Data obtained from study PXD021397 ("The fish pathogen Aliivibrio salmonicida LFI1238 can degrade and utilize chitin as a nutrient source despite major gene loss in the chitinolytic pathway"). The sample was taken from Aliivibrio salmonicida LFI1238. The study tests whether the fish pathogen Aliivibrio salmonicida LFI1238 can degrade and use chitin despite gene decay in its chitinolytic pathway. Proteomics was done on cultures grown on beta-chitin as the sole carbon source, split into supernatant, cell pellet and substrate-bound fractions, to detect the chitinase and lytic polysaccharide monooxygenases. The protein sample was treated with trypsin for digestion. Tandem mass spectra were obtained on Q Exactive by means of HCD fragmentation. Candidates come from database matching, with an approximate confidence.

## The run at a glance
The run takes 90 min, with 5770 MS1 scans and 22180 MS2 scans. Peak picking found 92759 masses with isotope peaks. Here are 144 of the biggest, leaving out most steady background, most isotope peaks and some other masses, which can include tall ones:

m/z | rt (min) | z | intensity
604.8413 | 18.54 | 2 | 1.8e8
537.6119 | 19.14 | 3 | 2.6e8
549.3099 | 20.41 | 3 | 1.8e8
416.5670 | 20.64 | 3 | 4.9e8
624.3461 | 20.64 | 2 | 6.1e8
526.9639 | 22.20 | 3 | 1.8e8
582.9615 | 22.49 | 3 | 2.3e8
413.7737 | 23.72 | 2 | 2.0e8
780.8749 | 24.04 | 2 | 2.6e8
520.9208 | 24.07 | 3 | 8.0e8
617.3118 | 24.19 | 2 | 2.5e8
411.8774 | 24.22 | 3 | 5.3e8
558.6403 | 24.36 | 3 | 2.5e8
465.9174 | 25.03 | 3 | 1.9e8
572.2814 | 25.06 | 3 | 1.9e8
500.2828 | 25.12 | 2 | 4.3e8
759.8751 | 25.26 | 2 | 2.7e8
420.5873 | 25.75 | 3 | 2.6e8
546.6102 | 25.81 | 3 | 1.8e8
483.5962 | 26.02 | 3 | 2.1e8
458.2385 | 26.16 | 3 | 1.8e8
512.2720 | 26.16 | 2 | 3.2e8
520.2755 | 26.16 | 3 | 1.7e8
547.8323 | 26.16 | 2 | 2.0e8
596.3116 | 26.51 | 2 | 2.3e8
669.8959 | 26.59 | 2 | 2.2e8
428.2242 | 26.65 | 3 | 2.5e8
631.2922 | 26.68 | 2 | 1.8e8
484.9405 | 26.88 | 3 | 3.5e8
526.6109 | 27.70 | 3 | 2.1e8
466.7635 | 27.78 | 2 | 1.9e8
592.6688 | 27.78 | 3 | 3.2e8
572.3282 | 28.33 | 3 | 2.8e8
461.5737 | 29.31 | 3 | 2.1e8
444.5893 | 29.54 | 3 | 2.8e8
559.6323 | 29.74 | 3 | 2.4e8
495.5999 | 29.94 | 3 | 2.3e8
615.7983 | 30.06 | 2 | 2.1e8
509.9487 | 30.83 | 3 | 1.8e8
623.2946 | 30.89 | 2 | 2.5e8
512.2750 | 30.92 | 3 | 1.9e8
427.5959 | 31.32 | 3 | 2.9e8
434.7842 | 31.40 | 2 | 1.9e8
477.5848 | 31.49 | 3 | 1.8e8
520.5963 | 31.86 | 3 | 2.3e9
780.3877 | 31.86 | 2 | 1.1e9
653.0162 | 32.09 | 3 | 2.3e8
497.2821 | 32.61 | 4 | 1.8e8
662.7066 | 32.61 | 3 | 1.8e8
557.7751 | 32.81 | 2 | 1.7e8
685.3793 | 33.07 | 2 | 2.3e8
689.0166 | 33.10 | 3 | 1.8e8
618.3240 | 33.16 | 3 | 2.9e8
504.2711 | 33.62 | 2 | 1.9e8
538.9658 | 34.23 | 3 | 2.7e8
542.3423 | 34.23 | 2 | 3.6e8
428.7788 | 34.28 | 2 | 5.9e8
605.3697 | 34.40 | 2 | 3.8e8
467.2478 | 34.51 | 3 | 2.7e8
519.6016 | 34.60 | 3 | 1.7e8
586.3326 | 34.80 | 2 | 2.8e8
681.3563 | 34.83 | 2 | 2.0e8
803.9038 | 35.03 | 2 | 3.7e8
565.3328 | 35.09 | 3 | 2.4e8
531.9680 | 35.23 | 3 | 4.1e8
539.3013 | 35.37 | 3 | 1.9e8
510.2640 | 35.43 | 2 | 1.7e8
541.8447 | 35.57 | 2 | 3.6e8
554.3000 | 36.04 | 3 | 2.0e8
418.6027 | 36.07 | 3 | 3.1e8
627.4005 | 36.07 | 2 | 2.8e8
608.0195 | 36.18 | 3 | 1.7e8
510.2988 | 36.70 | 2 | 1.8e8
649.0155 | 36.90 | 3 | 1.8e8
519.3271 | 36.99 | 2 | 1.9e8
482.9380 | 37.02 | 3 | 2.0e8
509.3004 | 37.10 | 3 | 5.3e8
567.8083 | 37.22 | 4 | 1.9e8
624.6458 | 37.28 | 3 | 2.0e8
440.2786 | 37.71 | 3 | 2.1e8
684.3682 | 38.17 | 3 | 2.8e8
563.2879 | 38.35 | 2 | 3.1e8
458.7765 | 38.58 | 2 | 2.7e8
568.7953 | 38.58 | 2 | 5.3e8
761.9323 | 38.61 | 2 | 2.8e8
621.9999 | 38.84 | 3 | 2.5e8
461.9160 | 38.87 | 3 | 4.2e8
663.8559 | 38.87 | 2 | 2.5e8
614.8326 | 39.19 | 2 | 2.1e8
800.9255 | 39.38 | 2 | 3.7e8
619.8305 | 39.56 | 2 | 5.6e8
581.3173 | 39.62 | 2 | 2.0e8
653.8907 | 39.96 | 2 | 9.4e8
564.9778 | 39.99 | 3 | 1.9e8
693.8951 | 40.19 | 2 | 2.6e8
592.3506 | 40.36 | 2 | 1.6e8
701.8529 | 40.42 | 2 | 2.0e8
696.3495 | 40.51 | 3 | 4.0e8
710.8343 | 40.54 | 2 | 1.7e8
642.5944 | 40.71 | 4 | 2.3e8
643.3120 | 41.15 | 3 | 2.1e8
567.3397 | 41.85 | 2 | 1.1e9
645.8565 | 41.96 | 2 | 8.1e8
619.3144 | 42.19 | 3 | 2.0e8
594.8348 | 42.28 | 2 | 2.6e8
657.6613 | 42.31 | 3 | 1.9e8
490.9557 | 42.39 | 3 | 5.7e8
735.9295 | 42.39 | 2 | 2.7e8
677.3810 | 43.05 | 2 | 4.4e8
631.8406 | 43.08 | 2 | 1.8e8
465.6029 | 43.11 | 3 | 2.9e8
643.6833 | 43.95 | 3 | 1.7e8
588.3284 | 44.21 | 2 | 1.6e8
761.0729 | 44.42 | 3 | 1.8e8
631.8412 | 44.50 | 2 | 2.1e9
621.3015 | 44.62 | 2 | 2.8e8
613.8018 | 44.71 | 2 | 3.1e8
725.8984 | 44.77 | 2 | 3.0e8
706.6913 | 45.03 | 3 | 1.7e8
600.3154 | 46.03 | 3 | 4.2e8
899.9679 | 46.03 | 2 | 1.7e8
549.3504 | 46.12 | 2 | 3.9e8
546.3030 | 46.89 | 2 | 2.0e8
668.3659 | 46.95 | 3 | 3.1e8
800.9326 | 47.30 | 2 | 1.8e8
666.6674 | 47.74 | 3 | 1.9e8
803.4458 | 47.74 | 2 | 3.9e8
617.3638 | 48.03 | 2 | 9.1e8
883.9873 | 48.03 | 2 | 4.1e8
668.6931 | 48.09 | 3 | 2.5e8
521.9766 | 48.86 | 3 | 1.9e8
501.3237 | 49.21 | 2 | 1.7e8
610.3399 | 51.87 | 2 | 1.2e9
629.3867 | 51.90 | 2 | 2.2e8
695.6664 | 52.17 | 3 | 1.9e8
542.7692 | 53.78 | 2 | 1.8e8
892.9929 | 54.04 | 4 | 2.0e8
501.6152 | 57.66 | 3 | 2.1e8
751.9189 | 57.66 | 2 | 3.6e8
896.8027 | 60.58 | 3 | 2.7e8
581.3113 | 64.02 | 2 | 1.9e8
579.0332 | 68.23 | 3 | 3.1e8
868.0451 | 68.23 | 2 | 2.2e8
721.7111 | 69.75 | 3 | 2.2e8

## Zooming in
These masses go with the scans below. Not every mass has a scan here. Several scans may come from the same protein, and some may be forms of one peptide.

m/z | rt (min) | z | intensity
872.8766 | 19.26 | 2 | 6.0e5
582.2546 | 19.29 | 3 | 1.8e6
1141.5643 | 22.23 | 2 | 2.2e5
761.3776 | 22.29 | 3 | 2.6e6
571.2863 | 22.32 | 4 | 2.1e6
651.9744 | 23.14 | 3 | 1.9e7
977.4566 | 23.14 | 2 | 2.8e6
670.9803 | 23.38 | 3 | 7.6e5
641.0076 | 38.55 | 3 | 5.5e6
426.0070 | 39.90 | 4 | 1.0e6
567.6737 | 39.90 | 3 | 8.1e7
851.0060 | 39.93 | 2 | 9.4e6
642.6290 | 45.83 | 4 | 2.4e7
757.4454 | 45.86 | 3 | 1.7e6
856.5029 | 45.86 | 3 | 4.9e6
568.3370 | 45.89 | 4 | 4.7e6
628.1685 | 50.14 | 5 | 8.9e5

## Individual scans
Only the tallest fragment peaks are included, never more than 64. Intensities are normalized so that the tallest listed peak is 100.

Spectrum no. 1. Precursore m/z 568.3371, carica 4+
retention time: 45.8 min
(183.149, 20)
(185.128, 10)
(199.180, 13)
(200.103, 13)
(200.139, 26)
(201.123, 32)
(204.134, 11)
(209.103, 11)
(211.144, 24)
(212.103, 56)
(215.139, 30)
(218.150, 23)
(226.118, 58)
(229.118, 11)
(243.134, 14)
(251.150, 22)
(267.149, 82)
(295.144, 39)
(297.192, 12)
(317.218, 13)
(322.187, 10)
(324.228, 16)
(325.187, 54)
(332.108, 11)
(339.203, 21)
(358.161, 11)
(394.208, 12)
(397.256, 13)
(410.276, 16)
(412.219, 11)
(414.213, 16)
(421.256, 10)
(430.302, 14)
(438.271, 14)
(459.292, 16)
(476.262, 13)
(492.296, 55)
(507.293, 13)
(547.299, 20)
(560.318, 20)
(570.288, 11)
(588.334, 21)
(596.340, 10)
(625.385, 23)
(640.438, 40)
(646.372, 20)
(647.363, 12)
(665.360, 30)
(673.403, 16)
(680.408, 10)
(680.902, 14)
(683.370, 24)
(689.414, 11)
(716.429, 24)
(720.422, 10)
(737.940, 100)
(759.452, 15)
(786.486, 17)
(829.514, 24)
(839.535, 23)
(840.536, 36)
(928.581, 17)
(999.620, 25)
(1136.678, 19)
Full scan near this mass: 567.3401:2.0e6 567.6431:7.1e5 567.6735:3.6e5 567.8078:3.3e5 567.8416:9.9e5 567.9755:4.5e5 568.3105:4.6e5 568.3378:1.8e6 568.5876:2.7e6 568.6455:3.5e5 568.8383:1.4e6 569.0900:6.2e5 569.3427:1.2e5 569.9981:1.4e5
Candidate peptides: {"LPNISASIPQLHAVIKELQAK": "99%"}
Annotation: 218.150 (y2), 459.292 (y4), 588.334 (y5), 716.429 (y6), 829.514 (y7), 928.581 (y8), 999.620 (y9), 1136.678 (y10), 625.385 (y11++), 689.414 (y12++), 737.940 (y13++), 492.296 (y13+++), 211.144 (b2), 325.187 (b3), 438.271 (b4), 596.340 (b6), 683.370 (b7), 200.139 (y2-H2O), 201.123 (y2-NH3), 680.408 (y12-H2O++), 680.902 (y12-NH3++), 507.293 (b5-H2O), 665.360 (b7-H2O), 183.149 (a2), 297.192 (a3), 410.276 (a4), 200.103 (internal QA), 209.103 (internal HA), 212.103 (internal PN), 215.139 (internal EL-CO), 226.118 (internal PQ), 243.134 (internal EL), 251.150 (internal LH), 322.187 (internal LHA), 339.203 (internal IPQ), 412.219 (internal PNIS), 421.256 (internal LHAV), 476.262 (internal PQLH), 547.299 (internal PQLHA), 570.288 (internal PNISAS), 646.372 (internal PQLHAV)
Likely also present: FFAQPILLGK [z=2] - 204.134 (y2), 295.144 (b2), 317.218 (y3), 430.302 (y4), 640.438 (y6), 839.535 (y8)

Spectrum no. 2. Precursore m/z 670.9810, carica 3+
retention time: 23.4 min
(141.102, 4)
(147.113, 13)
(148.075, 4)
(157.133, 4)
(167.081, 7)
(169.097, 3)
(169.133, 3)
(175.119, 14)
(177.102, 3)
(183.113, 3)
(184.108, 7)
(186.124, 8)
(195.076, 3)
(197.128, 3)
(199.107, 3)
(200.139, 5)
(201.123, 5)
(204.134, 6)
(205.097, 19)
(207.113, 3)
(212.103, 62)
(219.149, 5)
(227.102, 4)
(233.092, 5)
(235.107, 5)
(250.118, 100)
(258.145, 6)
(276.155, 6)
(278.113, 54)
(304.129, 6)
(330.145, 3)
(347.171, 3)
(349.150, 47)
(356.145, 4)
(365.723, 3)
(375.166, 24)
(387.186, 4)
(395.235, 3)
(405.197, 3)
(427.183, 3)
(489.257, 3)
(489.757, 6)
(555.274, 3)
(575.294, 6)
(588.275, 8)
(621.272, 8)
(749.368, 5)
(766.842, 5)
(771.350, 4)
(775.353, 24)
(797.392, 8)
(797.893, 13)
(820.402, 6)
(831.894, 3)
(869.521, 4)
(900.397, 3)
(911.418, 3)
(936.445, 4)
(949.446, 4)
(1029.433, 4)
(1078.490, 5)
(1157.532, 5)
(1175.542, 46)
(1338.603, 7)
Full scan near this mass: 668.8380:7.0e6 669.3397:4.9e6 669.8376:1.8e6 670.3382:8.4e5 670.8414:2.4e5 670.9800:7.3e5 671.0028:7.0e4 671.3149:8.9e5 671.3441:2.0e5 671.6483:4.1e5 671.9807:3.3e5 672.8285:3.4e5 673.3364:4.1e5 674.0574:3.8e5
Candidate peptides: {"[+57.0215]-GYALPNYPEEAKTDEEK": "75%"}
Annotation: 147.113 (y1), 276.155 (y2), 405.197 (y3), 621.272 (y5), 749.368 (y6), 820.402 (y7), 949.446 (y8), 1078.490 (y9), 1175.542 (y10), 588.275 (y10++), 1338.603 (y11), 775.353 (y13++), 831.894 (y14++), 278.113 (b2), 349.150 (b3), 258.145 (y2-H2O), 387.186 (y3-H2O), 1157.532 (y10-H2O), 766.842 (y13-NH3++), 250.118 (a2), 184.108 (internal PN-CO), 199.107 (internal PE-CO), 200.139 (internal AK), 207.113 (internal YA-CO), 212.103 (internal PN), 227.102 (internal PE), 235.107 (internal YA), 356.145 (internal PEE), 375.166 (internal PNY), 427.183 (internal PEEA), 555.274 (internal PEEAK)

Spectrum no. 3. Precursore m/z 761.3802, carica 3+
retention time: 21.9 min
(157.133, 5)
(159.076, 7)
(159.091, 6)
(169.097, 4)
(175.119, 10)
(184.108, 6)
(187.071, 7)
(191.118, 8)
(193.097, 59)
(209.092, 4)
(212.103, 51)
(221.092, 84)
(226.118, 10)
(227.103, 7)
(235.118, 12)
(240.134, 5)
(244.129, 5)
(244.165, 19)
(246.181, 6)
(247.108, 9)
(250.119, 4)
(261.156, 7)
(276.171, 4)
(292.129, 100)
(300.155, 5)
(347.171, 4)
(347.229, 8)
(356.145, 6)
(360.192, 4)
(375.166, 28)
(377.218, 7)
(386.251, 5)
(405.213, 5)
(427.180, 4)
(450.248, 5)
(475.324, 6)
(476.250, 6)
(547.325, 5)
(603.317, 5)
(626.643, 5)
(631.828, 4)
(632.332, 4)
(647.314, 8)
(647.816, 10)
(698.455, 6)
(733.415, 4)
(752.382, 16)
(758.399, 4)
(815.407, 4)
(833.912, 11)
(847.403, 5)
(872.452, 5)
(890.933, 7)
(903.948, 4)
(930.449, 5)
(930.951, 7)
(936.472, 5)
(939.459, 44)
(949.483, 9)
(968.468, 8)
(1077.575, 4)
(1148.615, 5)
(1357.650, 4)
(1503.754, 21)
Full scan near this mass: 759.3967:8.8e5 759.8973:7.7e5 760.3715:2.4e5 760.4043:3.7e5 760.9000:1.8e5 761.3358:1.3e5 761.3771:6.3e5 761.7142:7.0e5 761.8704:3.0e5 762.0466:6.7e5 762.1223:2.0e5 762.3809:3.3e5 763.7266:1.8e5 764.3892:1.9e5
Candidate peptides: {"GYALPNYPEEAKTDEEKTVK": "99%"}
Annotation: 246.181 (y2), 347.229 (y3), 475.324 (y4), 733.415 (y6), 949.483 (y8), 1077.575 (y9), 1148.615 (y10), 1503.754 (y13), 752.382 (y13++), 833.912 (y14++), 890.933 (y15++), 939.459 (y16++), 221.092 (b2), 292.129 (b3), 405.213 (b4), 930.449 (y16-H2O++), 930.951 (y16-NH3++), 193.097 (a2), 377.218 (a4), 184.108 (internal PN-CO), 209.092 (internal PE-H2O), 212.103 (internal PN), 227.103 (internal PE), 356.145 (internal PEE), 375.166 (internal PNY), 427.180 (internal PEEA)

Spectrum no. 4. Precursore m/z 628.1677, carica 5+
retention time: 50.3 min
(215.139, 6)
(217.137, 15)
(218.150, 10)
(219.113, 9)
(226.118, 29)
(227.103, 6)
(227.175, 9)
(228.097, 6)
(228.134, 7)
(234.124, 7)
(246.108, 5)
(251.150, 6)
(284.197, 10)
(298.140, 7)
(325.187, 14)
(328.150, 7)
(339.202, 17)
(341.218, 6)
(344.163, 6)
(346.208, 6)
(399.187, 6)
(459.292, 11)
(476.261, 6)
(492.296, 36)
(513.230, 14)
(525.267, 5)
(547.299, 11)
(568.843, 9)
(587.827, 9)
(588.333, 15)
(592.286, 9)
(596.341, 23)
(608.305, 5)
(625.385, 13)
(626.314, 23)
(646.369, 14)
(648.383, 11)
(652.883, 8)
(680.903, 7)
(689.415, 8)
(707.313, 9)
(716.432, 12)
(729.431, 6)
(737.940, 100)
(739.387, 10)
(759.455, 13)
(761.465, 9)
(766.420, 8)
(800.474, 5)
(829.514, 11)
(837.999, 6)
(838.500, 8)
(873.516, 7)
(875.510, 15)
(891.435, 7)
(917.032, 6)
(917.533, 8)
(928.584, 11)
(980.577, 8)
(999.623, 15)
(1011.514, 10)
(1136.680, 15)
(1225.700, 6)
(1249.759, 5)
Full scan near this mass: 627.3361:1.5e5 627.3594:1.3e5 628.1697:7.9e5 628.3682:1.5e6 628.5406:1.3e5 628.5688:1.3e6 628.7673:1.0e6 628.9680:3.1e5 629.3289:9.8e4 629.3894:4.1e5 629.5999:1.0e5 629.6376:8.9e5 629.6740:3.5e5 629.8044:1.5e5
Compared with scan 1, this peptide measures about 866.48 Da heavier. Shared peaks include scan 1's y7, y8, y9, y10, y11++, y12++, y13++ and y13+++.
Candidate peptides: {"TPEANIIKLPNISASIPQLHAVIKELQAK": "99%"}
Annotation: 218.150 (y2), 346.208 (y3), 459.292 (y4), 588.333 (y5), 716.432 (y6), 829.514 (y7), 928.584 (y8), 999.623 (y9), 1136.680 (y10), 568.843 (y10++), 1249.759 (y11), 625.385 (y11++), 689.415 (y12++), 737.940 (y13++), 492.296 (y13+++), 837.999 (y15++), 873.516 (y16++), 917.032 (y17++), 328.150 (b3), 399.187 (b4), 513.230 (b5), 626.314 (b6), 980.577 (b9), 596.341 (b11++), 652.883 (b12++), 680.903 (y12-NH3++), 729.431 (y13-NH3++), 608.305 (b6-H2O), 587.827 (b11-NH3++), 766.420 (b15-H2O++), 226.118 (internal PQ), 227.103 (internal PE), 227.175 (internal II), 228.097 (internal SAS-H2O), 228.134 (internal NI), 246.108 (internal SAS), 251.150 (internal LH), 284.197 (internal AVI), 298.140 (internal PEA), 325.187 (internal LPN), 339.202 (internal IPQ), 341.218 (internal NII), 476.261 (internal PQLH), 525.267 (internal PEANI), 547.299 (internal PQLHA), 646.369 (internal PQLHAV), 838.500 (y15++ 13C), 917.533 (y17++ 13C)

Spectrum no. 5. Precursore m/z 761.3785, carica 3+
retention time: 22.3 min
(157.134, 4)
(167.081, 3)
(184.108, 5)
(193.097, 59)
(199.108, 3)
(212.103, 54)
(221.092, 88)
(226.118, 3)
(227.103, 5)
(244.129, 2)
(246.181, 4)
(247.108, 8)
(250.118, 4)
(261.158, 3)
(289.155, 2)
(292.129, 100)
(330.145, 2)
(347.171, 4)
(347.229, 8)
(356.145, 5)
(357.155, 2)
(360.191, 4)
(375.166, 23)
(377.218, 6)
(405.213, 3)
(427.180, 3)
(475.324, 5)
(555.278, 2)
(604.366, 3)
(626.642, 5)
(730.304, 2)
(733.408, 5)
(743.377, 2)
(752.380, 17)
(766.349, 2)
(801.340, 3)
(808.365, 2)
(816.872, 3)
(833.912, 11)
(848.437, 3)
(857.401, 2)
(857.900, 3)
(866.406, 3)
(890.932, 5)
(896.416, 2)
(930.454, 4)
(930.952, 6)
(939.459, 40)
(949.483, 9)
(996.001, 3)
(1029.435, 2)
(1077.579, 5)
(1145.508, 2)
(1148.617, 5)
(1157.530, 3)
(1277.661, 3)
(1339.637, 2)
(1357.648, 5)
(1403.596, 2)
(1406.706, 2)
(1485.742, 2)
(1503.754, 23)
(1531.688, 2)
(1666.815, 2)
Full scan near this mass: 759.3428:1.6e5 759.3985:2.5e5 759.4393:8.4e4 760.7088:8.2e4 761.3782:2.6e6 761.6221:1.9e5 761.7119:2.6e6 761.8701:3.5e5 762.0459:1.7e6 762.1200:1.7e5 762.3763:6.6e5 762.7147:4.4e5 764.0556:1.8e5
Same precursor as scan 3 and at about the same time. Shared peaks include scan 3's y8, y9, y10, y13, y13++, y14++, y15++ and y16++.
Candidate peptides: {"GYALPNYPEEAKTDEEKTVK": "99%"}
Annotation: 246.181 (y2), 347.229 (y3), 475.324 (y4), 604.366 (y5), 733.408 (y6), 848.437 (y7), 949.483 (y8), 1077.579 (y9), 1148.617 (y10), 1277.661 (y11), 1406.706 (y12), 1503.754 (y13), 752.380 (y13++), 1666.815 (y14), 833.912 (y14++), 890.932 (y15++), 939.459 (y16++), 996.001 (y17++), 221.092 (b2), 292.129 (b3), 405.213 (b4), 1485.742 (y13-H2O), 743.377 (y13-H2O++), 930.454 (y16-H2O++), 930.952 (y16-NH3++), 766.349 (b14-H2O++), 193.097 (a2), 377.218 (a4), 184.108 (internal PN-CO), 199.108 (internal PE-CO), 212.103 (internal PN), 227.103 (internal PE), 356.145 (internal PEE), 375.166 (internal PNY), 427.180 (internal PEEA), 555.278 (internal PEEAK), 730.304 (internal PNYPEE)

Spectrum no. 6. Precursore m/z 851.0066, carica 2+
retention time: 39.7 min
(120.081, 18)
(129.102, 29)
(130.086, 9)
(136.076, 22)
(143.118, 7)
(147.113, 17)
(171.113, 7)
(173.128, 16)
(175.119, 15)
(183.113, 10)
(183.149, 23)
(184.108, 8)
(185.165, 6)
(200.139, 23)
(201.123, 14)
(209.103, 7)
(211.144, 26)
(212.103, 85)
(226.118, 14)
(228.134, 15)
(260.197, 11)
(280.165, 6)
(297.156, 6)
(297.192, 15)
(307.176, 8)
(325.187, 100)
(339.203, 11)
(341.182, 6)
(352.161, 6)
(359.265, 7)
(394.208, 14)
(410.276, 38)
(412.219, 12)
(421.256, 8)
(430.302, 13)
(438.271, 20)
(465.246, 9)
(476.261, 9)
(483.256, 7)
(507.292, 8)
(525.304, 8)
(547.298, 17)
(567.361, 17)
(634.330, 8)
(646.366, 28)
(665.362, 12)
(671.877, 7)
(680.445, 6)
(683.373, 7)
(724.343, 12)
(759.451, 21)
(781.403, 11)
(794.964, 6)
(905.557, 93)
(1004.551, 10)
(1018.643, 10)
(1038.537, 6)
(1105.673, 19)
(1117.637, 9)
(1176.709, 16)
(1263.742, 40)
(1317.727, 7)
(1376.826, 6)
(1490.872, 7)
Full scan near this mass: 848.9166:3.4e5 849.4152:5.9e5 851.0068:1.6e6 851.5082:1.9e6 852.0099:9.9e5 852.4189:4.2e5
Relative to scan 1, the neutral mass is about 569.32 Da lighter. Recurring here: scan 1's b2, b3, b4 and b7. Moved by the same mass: that scan's y6 to 147.113 (y1 here), y7 to 260.197 (y2 here), y8 to 359.265 (y3 here), y9 to 430.302 (y4 here), y10 to 567.361 (y5 here).
Candidate peptides: {"LPNISASIPQLHAVIK": "99%"}
Annotation: 147.113 (y1), 260.197 (y2), 359.265 (y3), 430.302 (y4), 567.361 (y5), 680.445 (y6), 905.557 (y8), 1018.643 (y9), 1105.673 (y10), 1176.709 (y11), 1263.742 (y12), 1376.826 (y13), 1490.872 (y14), 211.144 (b2), 325.187 (b3), 438.271 (b4), 525.304 (b5), 683.373 (b7), 671.877 (b13++), 129.102 (y1-H2O), 130.086 (y1-NH3), 307.176 (b3-H2O), 507.292 (b5-H2O), 665.362 (b7-H2O), 183.149 (a2), 297.192 (a3), 410.276 (a4), 143.118 (internal AV-CO), 171.113 (internal AV), 173.128 (internal IS-CO), 183.113 (internal IS-H2O), 184.108 (internal PN-CO), 200.139 (internal NI-CO), 201.123 (internal IS), 209.103 (internal HA), 212.103 (internal PN), 226.118 (internal PQ), 228.134 (internal NI), 339.203 (internal IPQ), 412.219 (internal PNIS), 421.256 (internal LHAV), 476.261 (internal PQLH), 483.256 (internal PNISA), 547.298 (internal PQLHA), 646.366 (internal PQLHAV)

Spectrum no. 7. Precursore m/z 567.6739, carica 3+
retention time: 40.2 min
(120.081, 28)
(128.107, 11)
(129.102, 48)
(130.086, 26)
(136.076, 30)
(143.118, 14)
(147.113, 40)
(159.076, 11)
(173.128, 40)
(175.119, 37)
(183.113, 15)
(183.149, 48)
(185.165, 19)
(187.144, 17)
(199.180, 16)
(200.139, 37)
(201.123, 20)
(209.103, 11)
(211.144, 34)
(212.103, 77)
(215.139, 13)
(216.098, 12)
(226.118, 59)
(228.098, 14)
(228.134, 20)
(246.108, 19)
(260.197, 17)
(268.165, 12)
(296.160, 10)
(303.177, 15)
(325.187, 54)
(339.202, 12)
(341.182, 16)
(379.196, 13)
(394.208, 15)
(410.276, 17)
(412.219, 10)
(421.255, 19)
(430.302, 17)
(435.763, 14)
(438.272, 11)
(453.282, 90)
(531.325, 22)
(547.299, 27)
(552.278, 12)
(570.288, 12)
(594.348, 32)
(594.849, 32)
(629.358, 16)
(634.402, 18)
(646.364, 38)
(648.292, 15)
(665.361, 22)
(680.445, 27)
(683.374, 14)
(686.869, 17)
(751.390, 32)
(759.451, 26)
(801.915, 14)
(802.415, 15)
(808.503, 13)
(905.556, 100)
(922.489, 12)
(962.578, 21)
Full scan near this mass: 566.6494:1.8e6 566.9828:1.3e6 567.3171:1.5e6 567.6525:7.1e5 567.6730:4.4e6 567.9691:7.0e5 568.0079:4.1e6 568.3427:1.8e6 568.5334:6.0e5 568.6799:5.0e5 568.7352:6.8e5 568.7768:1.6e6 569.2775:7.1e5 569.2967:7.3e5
The same neutral mass as scan 6, at another charge. Shared peaks include scan 6's b3, b4, b7, y1, y2, y4, y6 and y8.
Candidate peptides: {"LPNISASIPQLHAVIK": "99%"}
Annotation: 147.113 (y1), 260.197 (y2), 430.302 (y4), 680.445 (y6), 808.503 (y7), 905.556 (y8), 453.282 (y8++), 211.144 (b2), 325.187 (b3), 438.272 (b4), 683.374 (b7), 129.102 (y1-H2O), 130.086 (y1-NH3), 665.361 (b7-H2O), 183.149 (a2), 410.276 (a4), 228.098 (internal SAS-H2O), 246.108 (internal SAS), 339.202 (internal IPQ), 412.219 (internal PNIS), 421.255 (internal LHAV), 547.299 (internal PQLHA), 570.288 (internal PNISAS), 646.364 (internal PQLHAV)

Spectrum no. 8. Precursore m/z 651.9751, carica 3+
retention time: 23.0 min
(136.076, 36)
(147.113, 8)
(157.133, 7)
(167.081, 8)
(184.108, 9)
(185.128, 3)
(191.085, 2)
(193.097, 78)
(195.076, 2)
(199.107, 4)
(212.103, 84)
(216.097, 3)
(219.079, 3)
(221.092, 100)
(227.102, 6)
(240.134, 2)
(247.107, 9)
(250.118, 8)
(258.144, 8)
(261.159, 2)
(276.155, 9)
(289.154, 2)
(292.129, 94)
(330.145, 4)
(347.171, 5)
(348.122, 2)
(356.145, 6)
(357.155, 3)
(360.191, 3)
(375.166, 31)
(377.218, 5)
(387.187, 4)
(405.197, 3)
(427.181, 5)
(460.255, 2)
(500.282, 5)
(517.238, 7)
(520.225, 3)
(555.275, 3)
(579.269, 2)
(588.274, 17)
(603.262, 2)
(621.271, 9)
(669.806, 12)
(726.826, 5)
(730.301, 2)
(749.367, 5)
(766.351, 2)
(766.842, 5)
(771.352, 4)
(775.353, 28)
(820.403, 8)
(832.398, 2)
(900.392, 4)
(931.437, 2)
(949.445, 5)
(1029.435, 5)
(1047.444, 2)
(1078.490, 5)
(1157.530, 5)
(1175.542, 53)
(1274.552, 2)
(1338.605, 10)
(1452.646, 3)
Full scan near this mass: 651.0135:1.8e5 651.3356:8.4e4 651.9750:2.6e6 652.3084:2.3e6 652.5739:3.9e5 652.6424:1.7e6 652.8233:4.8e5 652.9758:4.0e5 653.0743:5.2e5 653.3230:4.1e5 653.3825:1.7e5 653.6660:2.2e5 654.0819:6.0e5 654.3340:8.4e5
Against scan 5, the neutral mass is about 328.21 Da lighter. The peaks in common include scan 5's b2 and b3. Shifted by that mass: scan 5's y4 to 147.113 (y1 here), y5 to 276.155 (y2 here), y6 to 405.197 (y3 here), y7 to 520.225 (y4 here), y8 to 621.271 (y5 here).
Candidate peptides: {"GYALPNYPEEAKTDEEK": "99%"}
Annotation: 147.113 (y1), 276.155 (y2), 405.197 (y3), 520.225 (y4), 621.271 (y5), 749.367 (y6), 820.403 (y7), 949.445 (y8), 1078.490 (y9), 1175.542 (y10), 588.274 (y10++), 1338.605 (y11), 669.806 (y11++), 1452.646 (y12), 726.826 (y12++), 221.092 (b2), 292.129 (b3), 258.144 (y2-H2O), 387.187 (y3-H2O), 603.262 (y5-H2O), 931.437 (y8-H2O), 1157.530 (y10-H2O), 579.269 (y10-H2O++), 766.351 (b14-H2O++), 766.842 (b14-NH3++), 193.097 (a2), 157.133 (internal AL-CO), 184.108 (internal PN-CO), 185.128 (internal AL), 199.107 (internal PE-CO), 212.103 (internal PN), 227.102 (internal PE), 356.145 (internal PEE), 375.166 (internal PNY), 427.181 (internal PEEA), 555.275 (internal PEEAK), 730.301 (internal PNYPEE), 136.076 (Y immonium)

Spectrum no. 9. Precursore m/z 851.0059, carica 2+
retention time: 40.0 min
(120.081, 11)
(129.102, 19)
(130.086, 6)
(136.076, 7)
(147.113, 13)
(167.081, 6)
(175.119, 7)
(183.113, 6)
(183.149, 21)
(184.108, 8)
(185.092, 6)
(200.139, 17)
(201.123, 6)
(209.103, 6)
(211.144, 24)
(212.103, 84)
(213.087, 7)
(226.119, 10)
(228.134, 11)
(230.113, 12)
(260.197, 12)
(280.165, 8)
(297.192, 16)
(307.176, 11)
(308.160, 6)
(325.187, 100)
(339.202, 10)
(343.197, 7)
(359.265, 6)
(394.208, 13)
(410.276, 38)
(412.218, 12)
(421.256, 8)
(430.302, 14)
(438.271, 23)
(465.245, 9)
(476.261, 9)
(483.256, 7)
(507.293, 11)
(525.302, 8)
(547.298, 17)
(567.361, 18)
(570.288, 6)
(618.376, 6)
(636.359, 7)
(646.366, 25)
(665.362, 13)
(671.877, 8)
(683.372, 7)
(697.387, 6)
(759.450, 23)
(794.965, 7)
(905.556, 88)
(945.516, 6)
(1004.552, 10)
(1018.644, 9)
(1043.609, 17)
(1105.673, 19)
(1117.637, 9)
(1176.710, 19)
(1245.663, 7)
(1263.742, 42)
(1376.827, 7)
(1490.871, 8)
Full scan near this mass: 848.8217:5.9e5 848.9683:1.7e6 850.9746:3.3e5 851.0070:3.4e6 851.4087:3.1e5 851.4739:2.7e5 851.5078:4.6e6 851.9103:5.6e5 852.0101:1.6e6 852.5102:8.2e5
Same precursor as scan 6 and at about the same time. Recurring here: that scan's y5, y8, y9, y10, y11, y12, y13 and y14.
Candidate peptides: {"LPNISASIPQLHAVIK": "99%"}
Annotation: 147.113 (y1), 260.197 (y2), 359.265 (y3), 430.302 (y4), 567.361 (y5), 905.556 (y8), 1018.644 (y9), 1105.673 (y10), 1176.710 (y11), 1263.742 (y12), 1376.827 (y13), 1490.871 (y14), 211.144 (b2), 325.187 (b3), 438.271 (b4), 525.302 (b5), 683.372 (b7), 636.359 (b12++), 671.877 (b13++), 129.102 (y1-H2O), 130.086 (y1-NH3), 307.176 (b3-H2O), 308.160 (b3-NH3), 507.293 (b5-H2O), 665.362 (b7-H2O), 183.149 (a2), 297.192 (a3), 410.276 (a4), 183.113 (internal IS-H2O), 184.108 (internal PN-CO), 200.139 (internal NI-CO), 201.123 (internal IS), 209.103 (internal HA), 212.103 (internal PN), 226.119 (internal PQ), 228.134 (internal NI), 339.202 (internal IPQ), 412.218 (internal PNIS), 421.256 (internal LHAV), 476.261 (internal PQLH), 483.256 (internal PNISA), 547.298 (internal PQLHA), 570.288 (internal PNISAS), 646.366 (internal PQLHAV)

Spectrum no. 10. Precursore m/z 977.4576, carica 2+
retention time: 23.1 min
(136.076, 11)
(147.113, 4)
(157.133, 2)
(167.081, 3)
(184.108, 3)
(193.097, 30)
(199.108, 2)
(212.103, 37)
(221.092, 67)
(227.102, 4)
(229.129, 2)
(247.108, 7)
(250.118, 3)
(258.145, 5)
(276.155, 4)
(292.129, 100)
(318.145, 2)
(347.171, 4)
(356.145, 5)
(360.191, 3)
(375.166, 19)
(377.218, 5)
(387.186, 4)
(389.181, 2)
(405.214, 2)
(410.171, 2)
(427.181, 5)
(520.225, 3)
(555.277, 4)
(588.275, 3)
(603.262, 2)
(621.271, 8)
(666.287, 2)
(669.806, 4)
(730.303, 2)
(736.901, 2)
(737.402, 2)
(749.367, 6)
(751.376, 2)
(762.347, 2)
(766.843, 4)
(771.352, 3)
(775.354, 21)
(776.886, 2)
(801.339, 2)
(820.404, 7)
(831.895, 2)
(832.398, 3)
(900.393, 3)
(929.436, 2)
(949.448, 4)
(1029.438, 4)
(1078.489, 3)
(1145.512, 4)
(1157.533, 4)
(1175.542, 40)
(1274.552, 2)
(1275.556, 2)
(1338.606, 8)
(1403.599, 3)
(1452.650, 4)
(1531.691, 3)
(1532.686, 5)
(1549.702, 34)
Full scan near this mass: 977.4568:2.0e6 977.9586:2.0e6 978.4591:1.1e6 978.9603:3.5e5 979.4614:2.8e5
Same neutral mass as scan 8, at another charge and at about the same time. Recurring here: that scan's y7, y8, y9, y10, y10++, y11, y11++ and y12.
Candidate peptides: {"GYALPNYPEEAKTDEEK": "99%"}
Annotation: 147.113 (y1), 276.155 (y2), 520.225 (y4), 621.271 (y5), 749.367 (y6), 820.404 (y7), 949.448 (y8), 1078.489 (y9), 1175.542 (y10), 588.275 (y10++), 1338.606 (y11), 669.806 (y11++), 1452.650 (y12), 831.895 (y14++), 221.092 (b2), 292.129 (b3), 405.214 (b4), 258.145 (y2-H2O), 387.186 (y3-H2O), 603.262 (y5-H2O), 1157.533 (y10-H2O), 762.347 (b7-NH3), 1532.686 (b14-NH3), 766.843 (b14-NH3++), 193.097 (a2), 377.218 (a4), 184.108 (internal PN-CO), 199.108 (internal PE-CO), 212.103 (internal PN), 227.102 (internal PE), 356.145 (internal PEE), 375.166 (internal PNY), 427.181 (internal PEEA), 555.277 (internal PEEAK), 730.303 (internal PNYPEE), 136.076 (Y immonium), 832.398 (y14++ 13C)

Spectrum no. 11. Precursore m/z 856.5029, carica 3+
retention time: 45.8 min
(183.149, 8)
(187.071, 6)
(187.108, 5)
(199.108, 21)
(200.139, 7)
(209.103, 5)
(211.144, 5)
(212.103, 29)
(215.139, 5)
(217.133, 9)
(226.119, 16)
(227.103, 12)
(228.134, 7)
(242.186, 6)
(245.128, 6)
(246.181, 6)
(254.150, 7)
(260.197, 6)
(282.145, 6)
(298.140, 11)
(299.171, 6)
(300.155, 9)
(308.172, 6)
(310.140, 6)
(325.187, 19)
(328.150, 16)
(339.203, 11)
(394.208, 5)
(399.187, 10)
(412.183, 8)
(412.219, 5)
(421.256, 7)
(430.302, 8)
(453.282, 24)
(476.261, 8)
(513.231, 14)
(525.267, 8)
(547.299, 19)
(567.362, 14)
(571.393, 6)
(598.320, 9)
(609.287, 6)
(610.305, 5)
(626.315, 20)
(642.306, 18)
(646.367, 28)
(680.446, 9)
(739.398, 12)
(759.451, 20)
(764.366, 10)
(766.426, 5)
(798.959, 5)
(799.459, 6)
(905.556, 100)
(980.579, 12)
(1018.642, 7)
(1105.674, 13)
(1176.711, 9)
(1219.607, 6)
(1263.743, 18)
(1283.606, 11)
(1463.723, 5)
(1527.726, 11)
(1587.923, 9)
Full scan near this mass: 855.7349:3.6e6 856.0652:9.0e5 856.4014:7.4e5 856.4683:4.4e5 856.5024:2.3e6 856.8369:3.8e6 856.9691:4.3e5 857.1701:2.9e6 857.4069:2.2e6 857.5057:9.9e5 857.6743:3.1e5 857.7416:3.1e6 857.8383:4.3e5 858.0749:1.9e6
Compared with scan 4, this peptide measures about 569.32 Da lighter. Shared peaks include scan 4's b3, b4, b5, b6 and b9. Shifted by that mass, divided by the ion's charge: scan 4's y7 to 260.197 (y2 here), y9 to 430.302 (y4 here), y10 to 567.362 (y5 here), y11 to 680.446 (y6 here), y13++ to 453.282 (y8++ here).
Candidate peptides: {"TPEANIIKLPNISASIPQLHAVIK": "99%"}
Annotation: 260.197 (y2), 430.302 (y4), 567.362 (y5), 680.446 (y6), 905.556 (y8), 453.282 (y8++), 1018.642 (y9), 1105.674 (y10), 1176.711 (y11), 1263.743 (y12), 1587.923 (y15), 199.108 (b2), 328.150 (b3), 399.187 (b4), 513.231 (b5), 626.315 (b6), 739.398 (b7), 980.579 (b9), 242.186 (y2-H2O), 310.140 (b3-H2O), 609.287 (b6-NH3), 766.426 (b15-H2O++), 300.155 (a3), 598.320 (a6), 183.149 (internal LP-CO), 200.139 (internal NI-CO), 209.103 (internal HA), 211.144 (internal LP), 212.103 (internal PN), 226.119 (internal PQ), 227.103 (internal PE), 228.134 (internal NI), 298.140 (internal PEA), 299.171 (internal ANI), 308.172 (internal HAV), 325.187 (internal LPN), 339.203 (internal IPQ), 412.183 (internal PEAN), 412.219 (internal PNIS), 421.256 (internal LHAV), 476.261 (internal PQLH), 525.267 (internal PEANI), 547.299 (internal PQLHA), 646.367 (internal PQLHAV)

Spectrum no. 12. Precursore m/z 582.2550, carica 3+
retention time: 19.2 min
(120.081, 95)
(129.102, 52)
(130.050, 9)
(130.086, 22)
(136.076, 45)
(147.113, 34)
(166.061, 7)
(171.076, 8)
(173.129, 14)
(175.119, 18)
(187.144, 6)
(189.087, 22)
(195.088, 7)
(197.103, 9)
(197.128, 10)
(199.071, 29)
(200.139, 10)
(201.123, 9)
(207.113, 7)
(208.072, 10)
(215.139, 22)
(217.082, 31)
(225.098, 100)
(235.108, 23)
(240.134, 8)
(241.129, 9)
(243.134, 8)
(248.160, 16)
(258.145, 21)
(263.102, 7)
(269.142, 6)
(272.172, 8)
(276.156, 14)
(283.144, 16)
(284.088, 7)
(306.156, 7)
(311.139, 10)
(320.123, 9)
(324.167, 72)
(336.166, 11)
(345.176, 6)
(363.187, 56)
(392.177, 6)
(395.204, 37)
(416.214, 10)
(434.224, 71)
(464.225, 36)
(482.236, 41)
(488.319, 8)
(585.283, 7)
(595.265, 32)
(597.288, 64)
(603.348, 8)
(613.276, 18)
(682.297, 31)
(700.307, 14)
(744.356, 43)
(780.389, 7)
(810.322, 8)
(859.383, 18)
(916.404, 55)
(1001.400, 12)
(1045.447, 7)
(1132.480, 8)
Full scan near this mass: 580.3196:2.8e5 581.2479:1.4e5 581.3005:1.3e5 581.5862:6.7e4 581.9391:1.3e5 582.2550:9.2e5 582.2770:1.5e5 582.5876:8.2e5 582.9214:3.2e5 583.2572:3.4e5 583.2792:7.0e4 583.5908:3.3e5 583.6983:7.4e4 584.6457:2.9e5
Candidate peptides: {"SHVASMSEGDFYASEK": "99%"}
Annotation: 147.113 (y1), 276.156 (y2), 363.187 (y3), 434.224 (y4), 597.288 (y5), 744.356 (y6), 859.383 (y7), 916.404 (y8), 1045.447 (y9), 1132.480 (y10), 225.098 (b2), 324.167 (b3), 395.204 (b4), 482.236 (b5), 613.276 (b6), 700.307 (b7), 1001.400 (b10), 129.102 (y1-H2O), 130.086 (y1-NH3), 258.145 (y2-H2O), 345.176 (y3-H2O), 416.214 (y4-H2O), 306.156 (b3-H2O), 464.225 (b5-H2O), 595.265 (b6-H2O), 682.297 (b7-H2O), 197.103 (a2), 585.283 (a6), 189.087 (internal SE-CO), 199.071 (internal SE-H2O), 207.113 (internal YA-CO), 217.082 (internal SE), 235.108 (internal YA), 263.102 (internal DF), 283.144 (internal FY-CO), 311.139 (internal FY), 320.123 (internal GDF), 120.081 (F immonium), 136.076 (Y immonium)

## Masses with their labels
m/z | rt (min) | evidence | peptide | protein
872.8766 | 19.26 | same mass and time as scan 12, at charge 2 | SHVASMSEGDFYASEK | icd
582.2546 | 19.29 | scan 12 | SHVASMSEGDFYASEK | icd
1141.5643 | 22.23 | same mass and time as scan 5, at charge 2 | GYALPNYPEEAKTDEEKTVK | icd
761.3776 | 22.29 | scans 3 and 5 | GYALPNYPEEAKTDEEKTVK | icd
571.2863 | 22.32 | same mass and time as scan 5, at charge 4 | GYALPNYPEEAKTDEEKTVK | icd
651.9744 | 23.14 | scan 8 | GYALPNYPEEAKTDEEK | icd
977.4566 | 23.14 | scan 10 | GYALPNYPEEAKTDEEK | icd
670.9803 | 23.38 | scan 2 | [+57.0215]-GYALPNYPEEAKTDEEK (uncertain) | icd, if the peptide is right
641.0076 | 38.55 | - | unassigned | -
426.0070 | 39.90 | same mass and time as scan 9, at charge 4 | LPNISASIPQLHAVIK | icd
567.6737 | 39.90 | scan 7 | LPNISASIPQLHAVIK | icd
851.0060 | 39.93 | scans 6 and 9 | LPNISASIPQLHAVIK | icd
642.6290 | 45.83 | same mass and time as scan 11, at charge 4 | TPEANIIKLPNISASIPQLHAVIK | icd
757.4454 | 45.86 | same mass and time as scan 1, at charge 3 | LPNISASIPQLHAVIKELQAK | icd
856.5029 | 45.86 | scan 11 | TPEANIIKLPNISASIPQLHAVIK | icd
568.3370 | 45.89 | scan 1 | LPNISASIPQLHAVIKELQAK | icd
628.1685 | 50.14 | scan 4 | TPEANIIKLPNISASIPQLHAVIKELQAK | icd

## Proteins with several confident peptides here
- Scans 1, 3, 4, 5, 6, 7, 8, 9, 10, 11 and 12: 7 peptides of Isocitrate dehydrogenase [NADP] (icd, B6EIM0). These scans cover residues 77-125 and 173-188 of its 742 residues. Scan 2 may belong here too.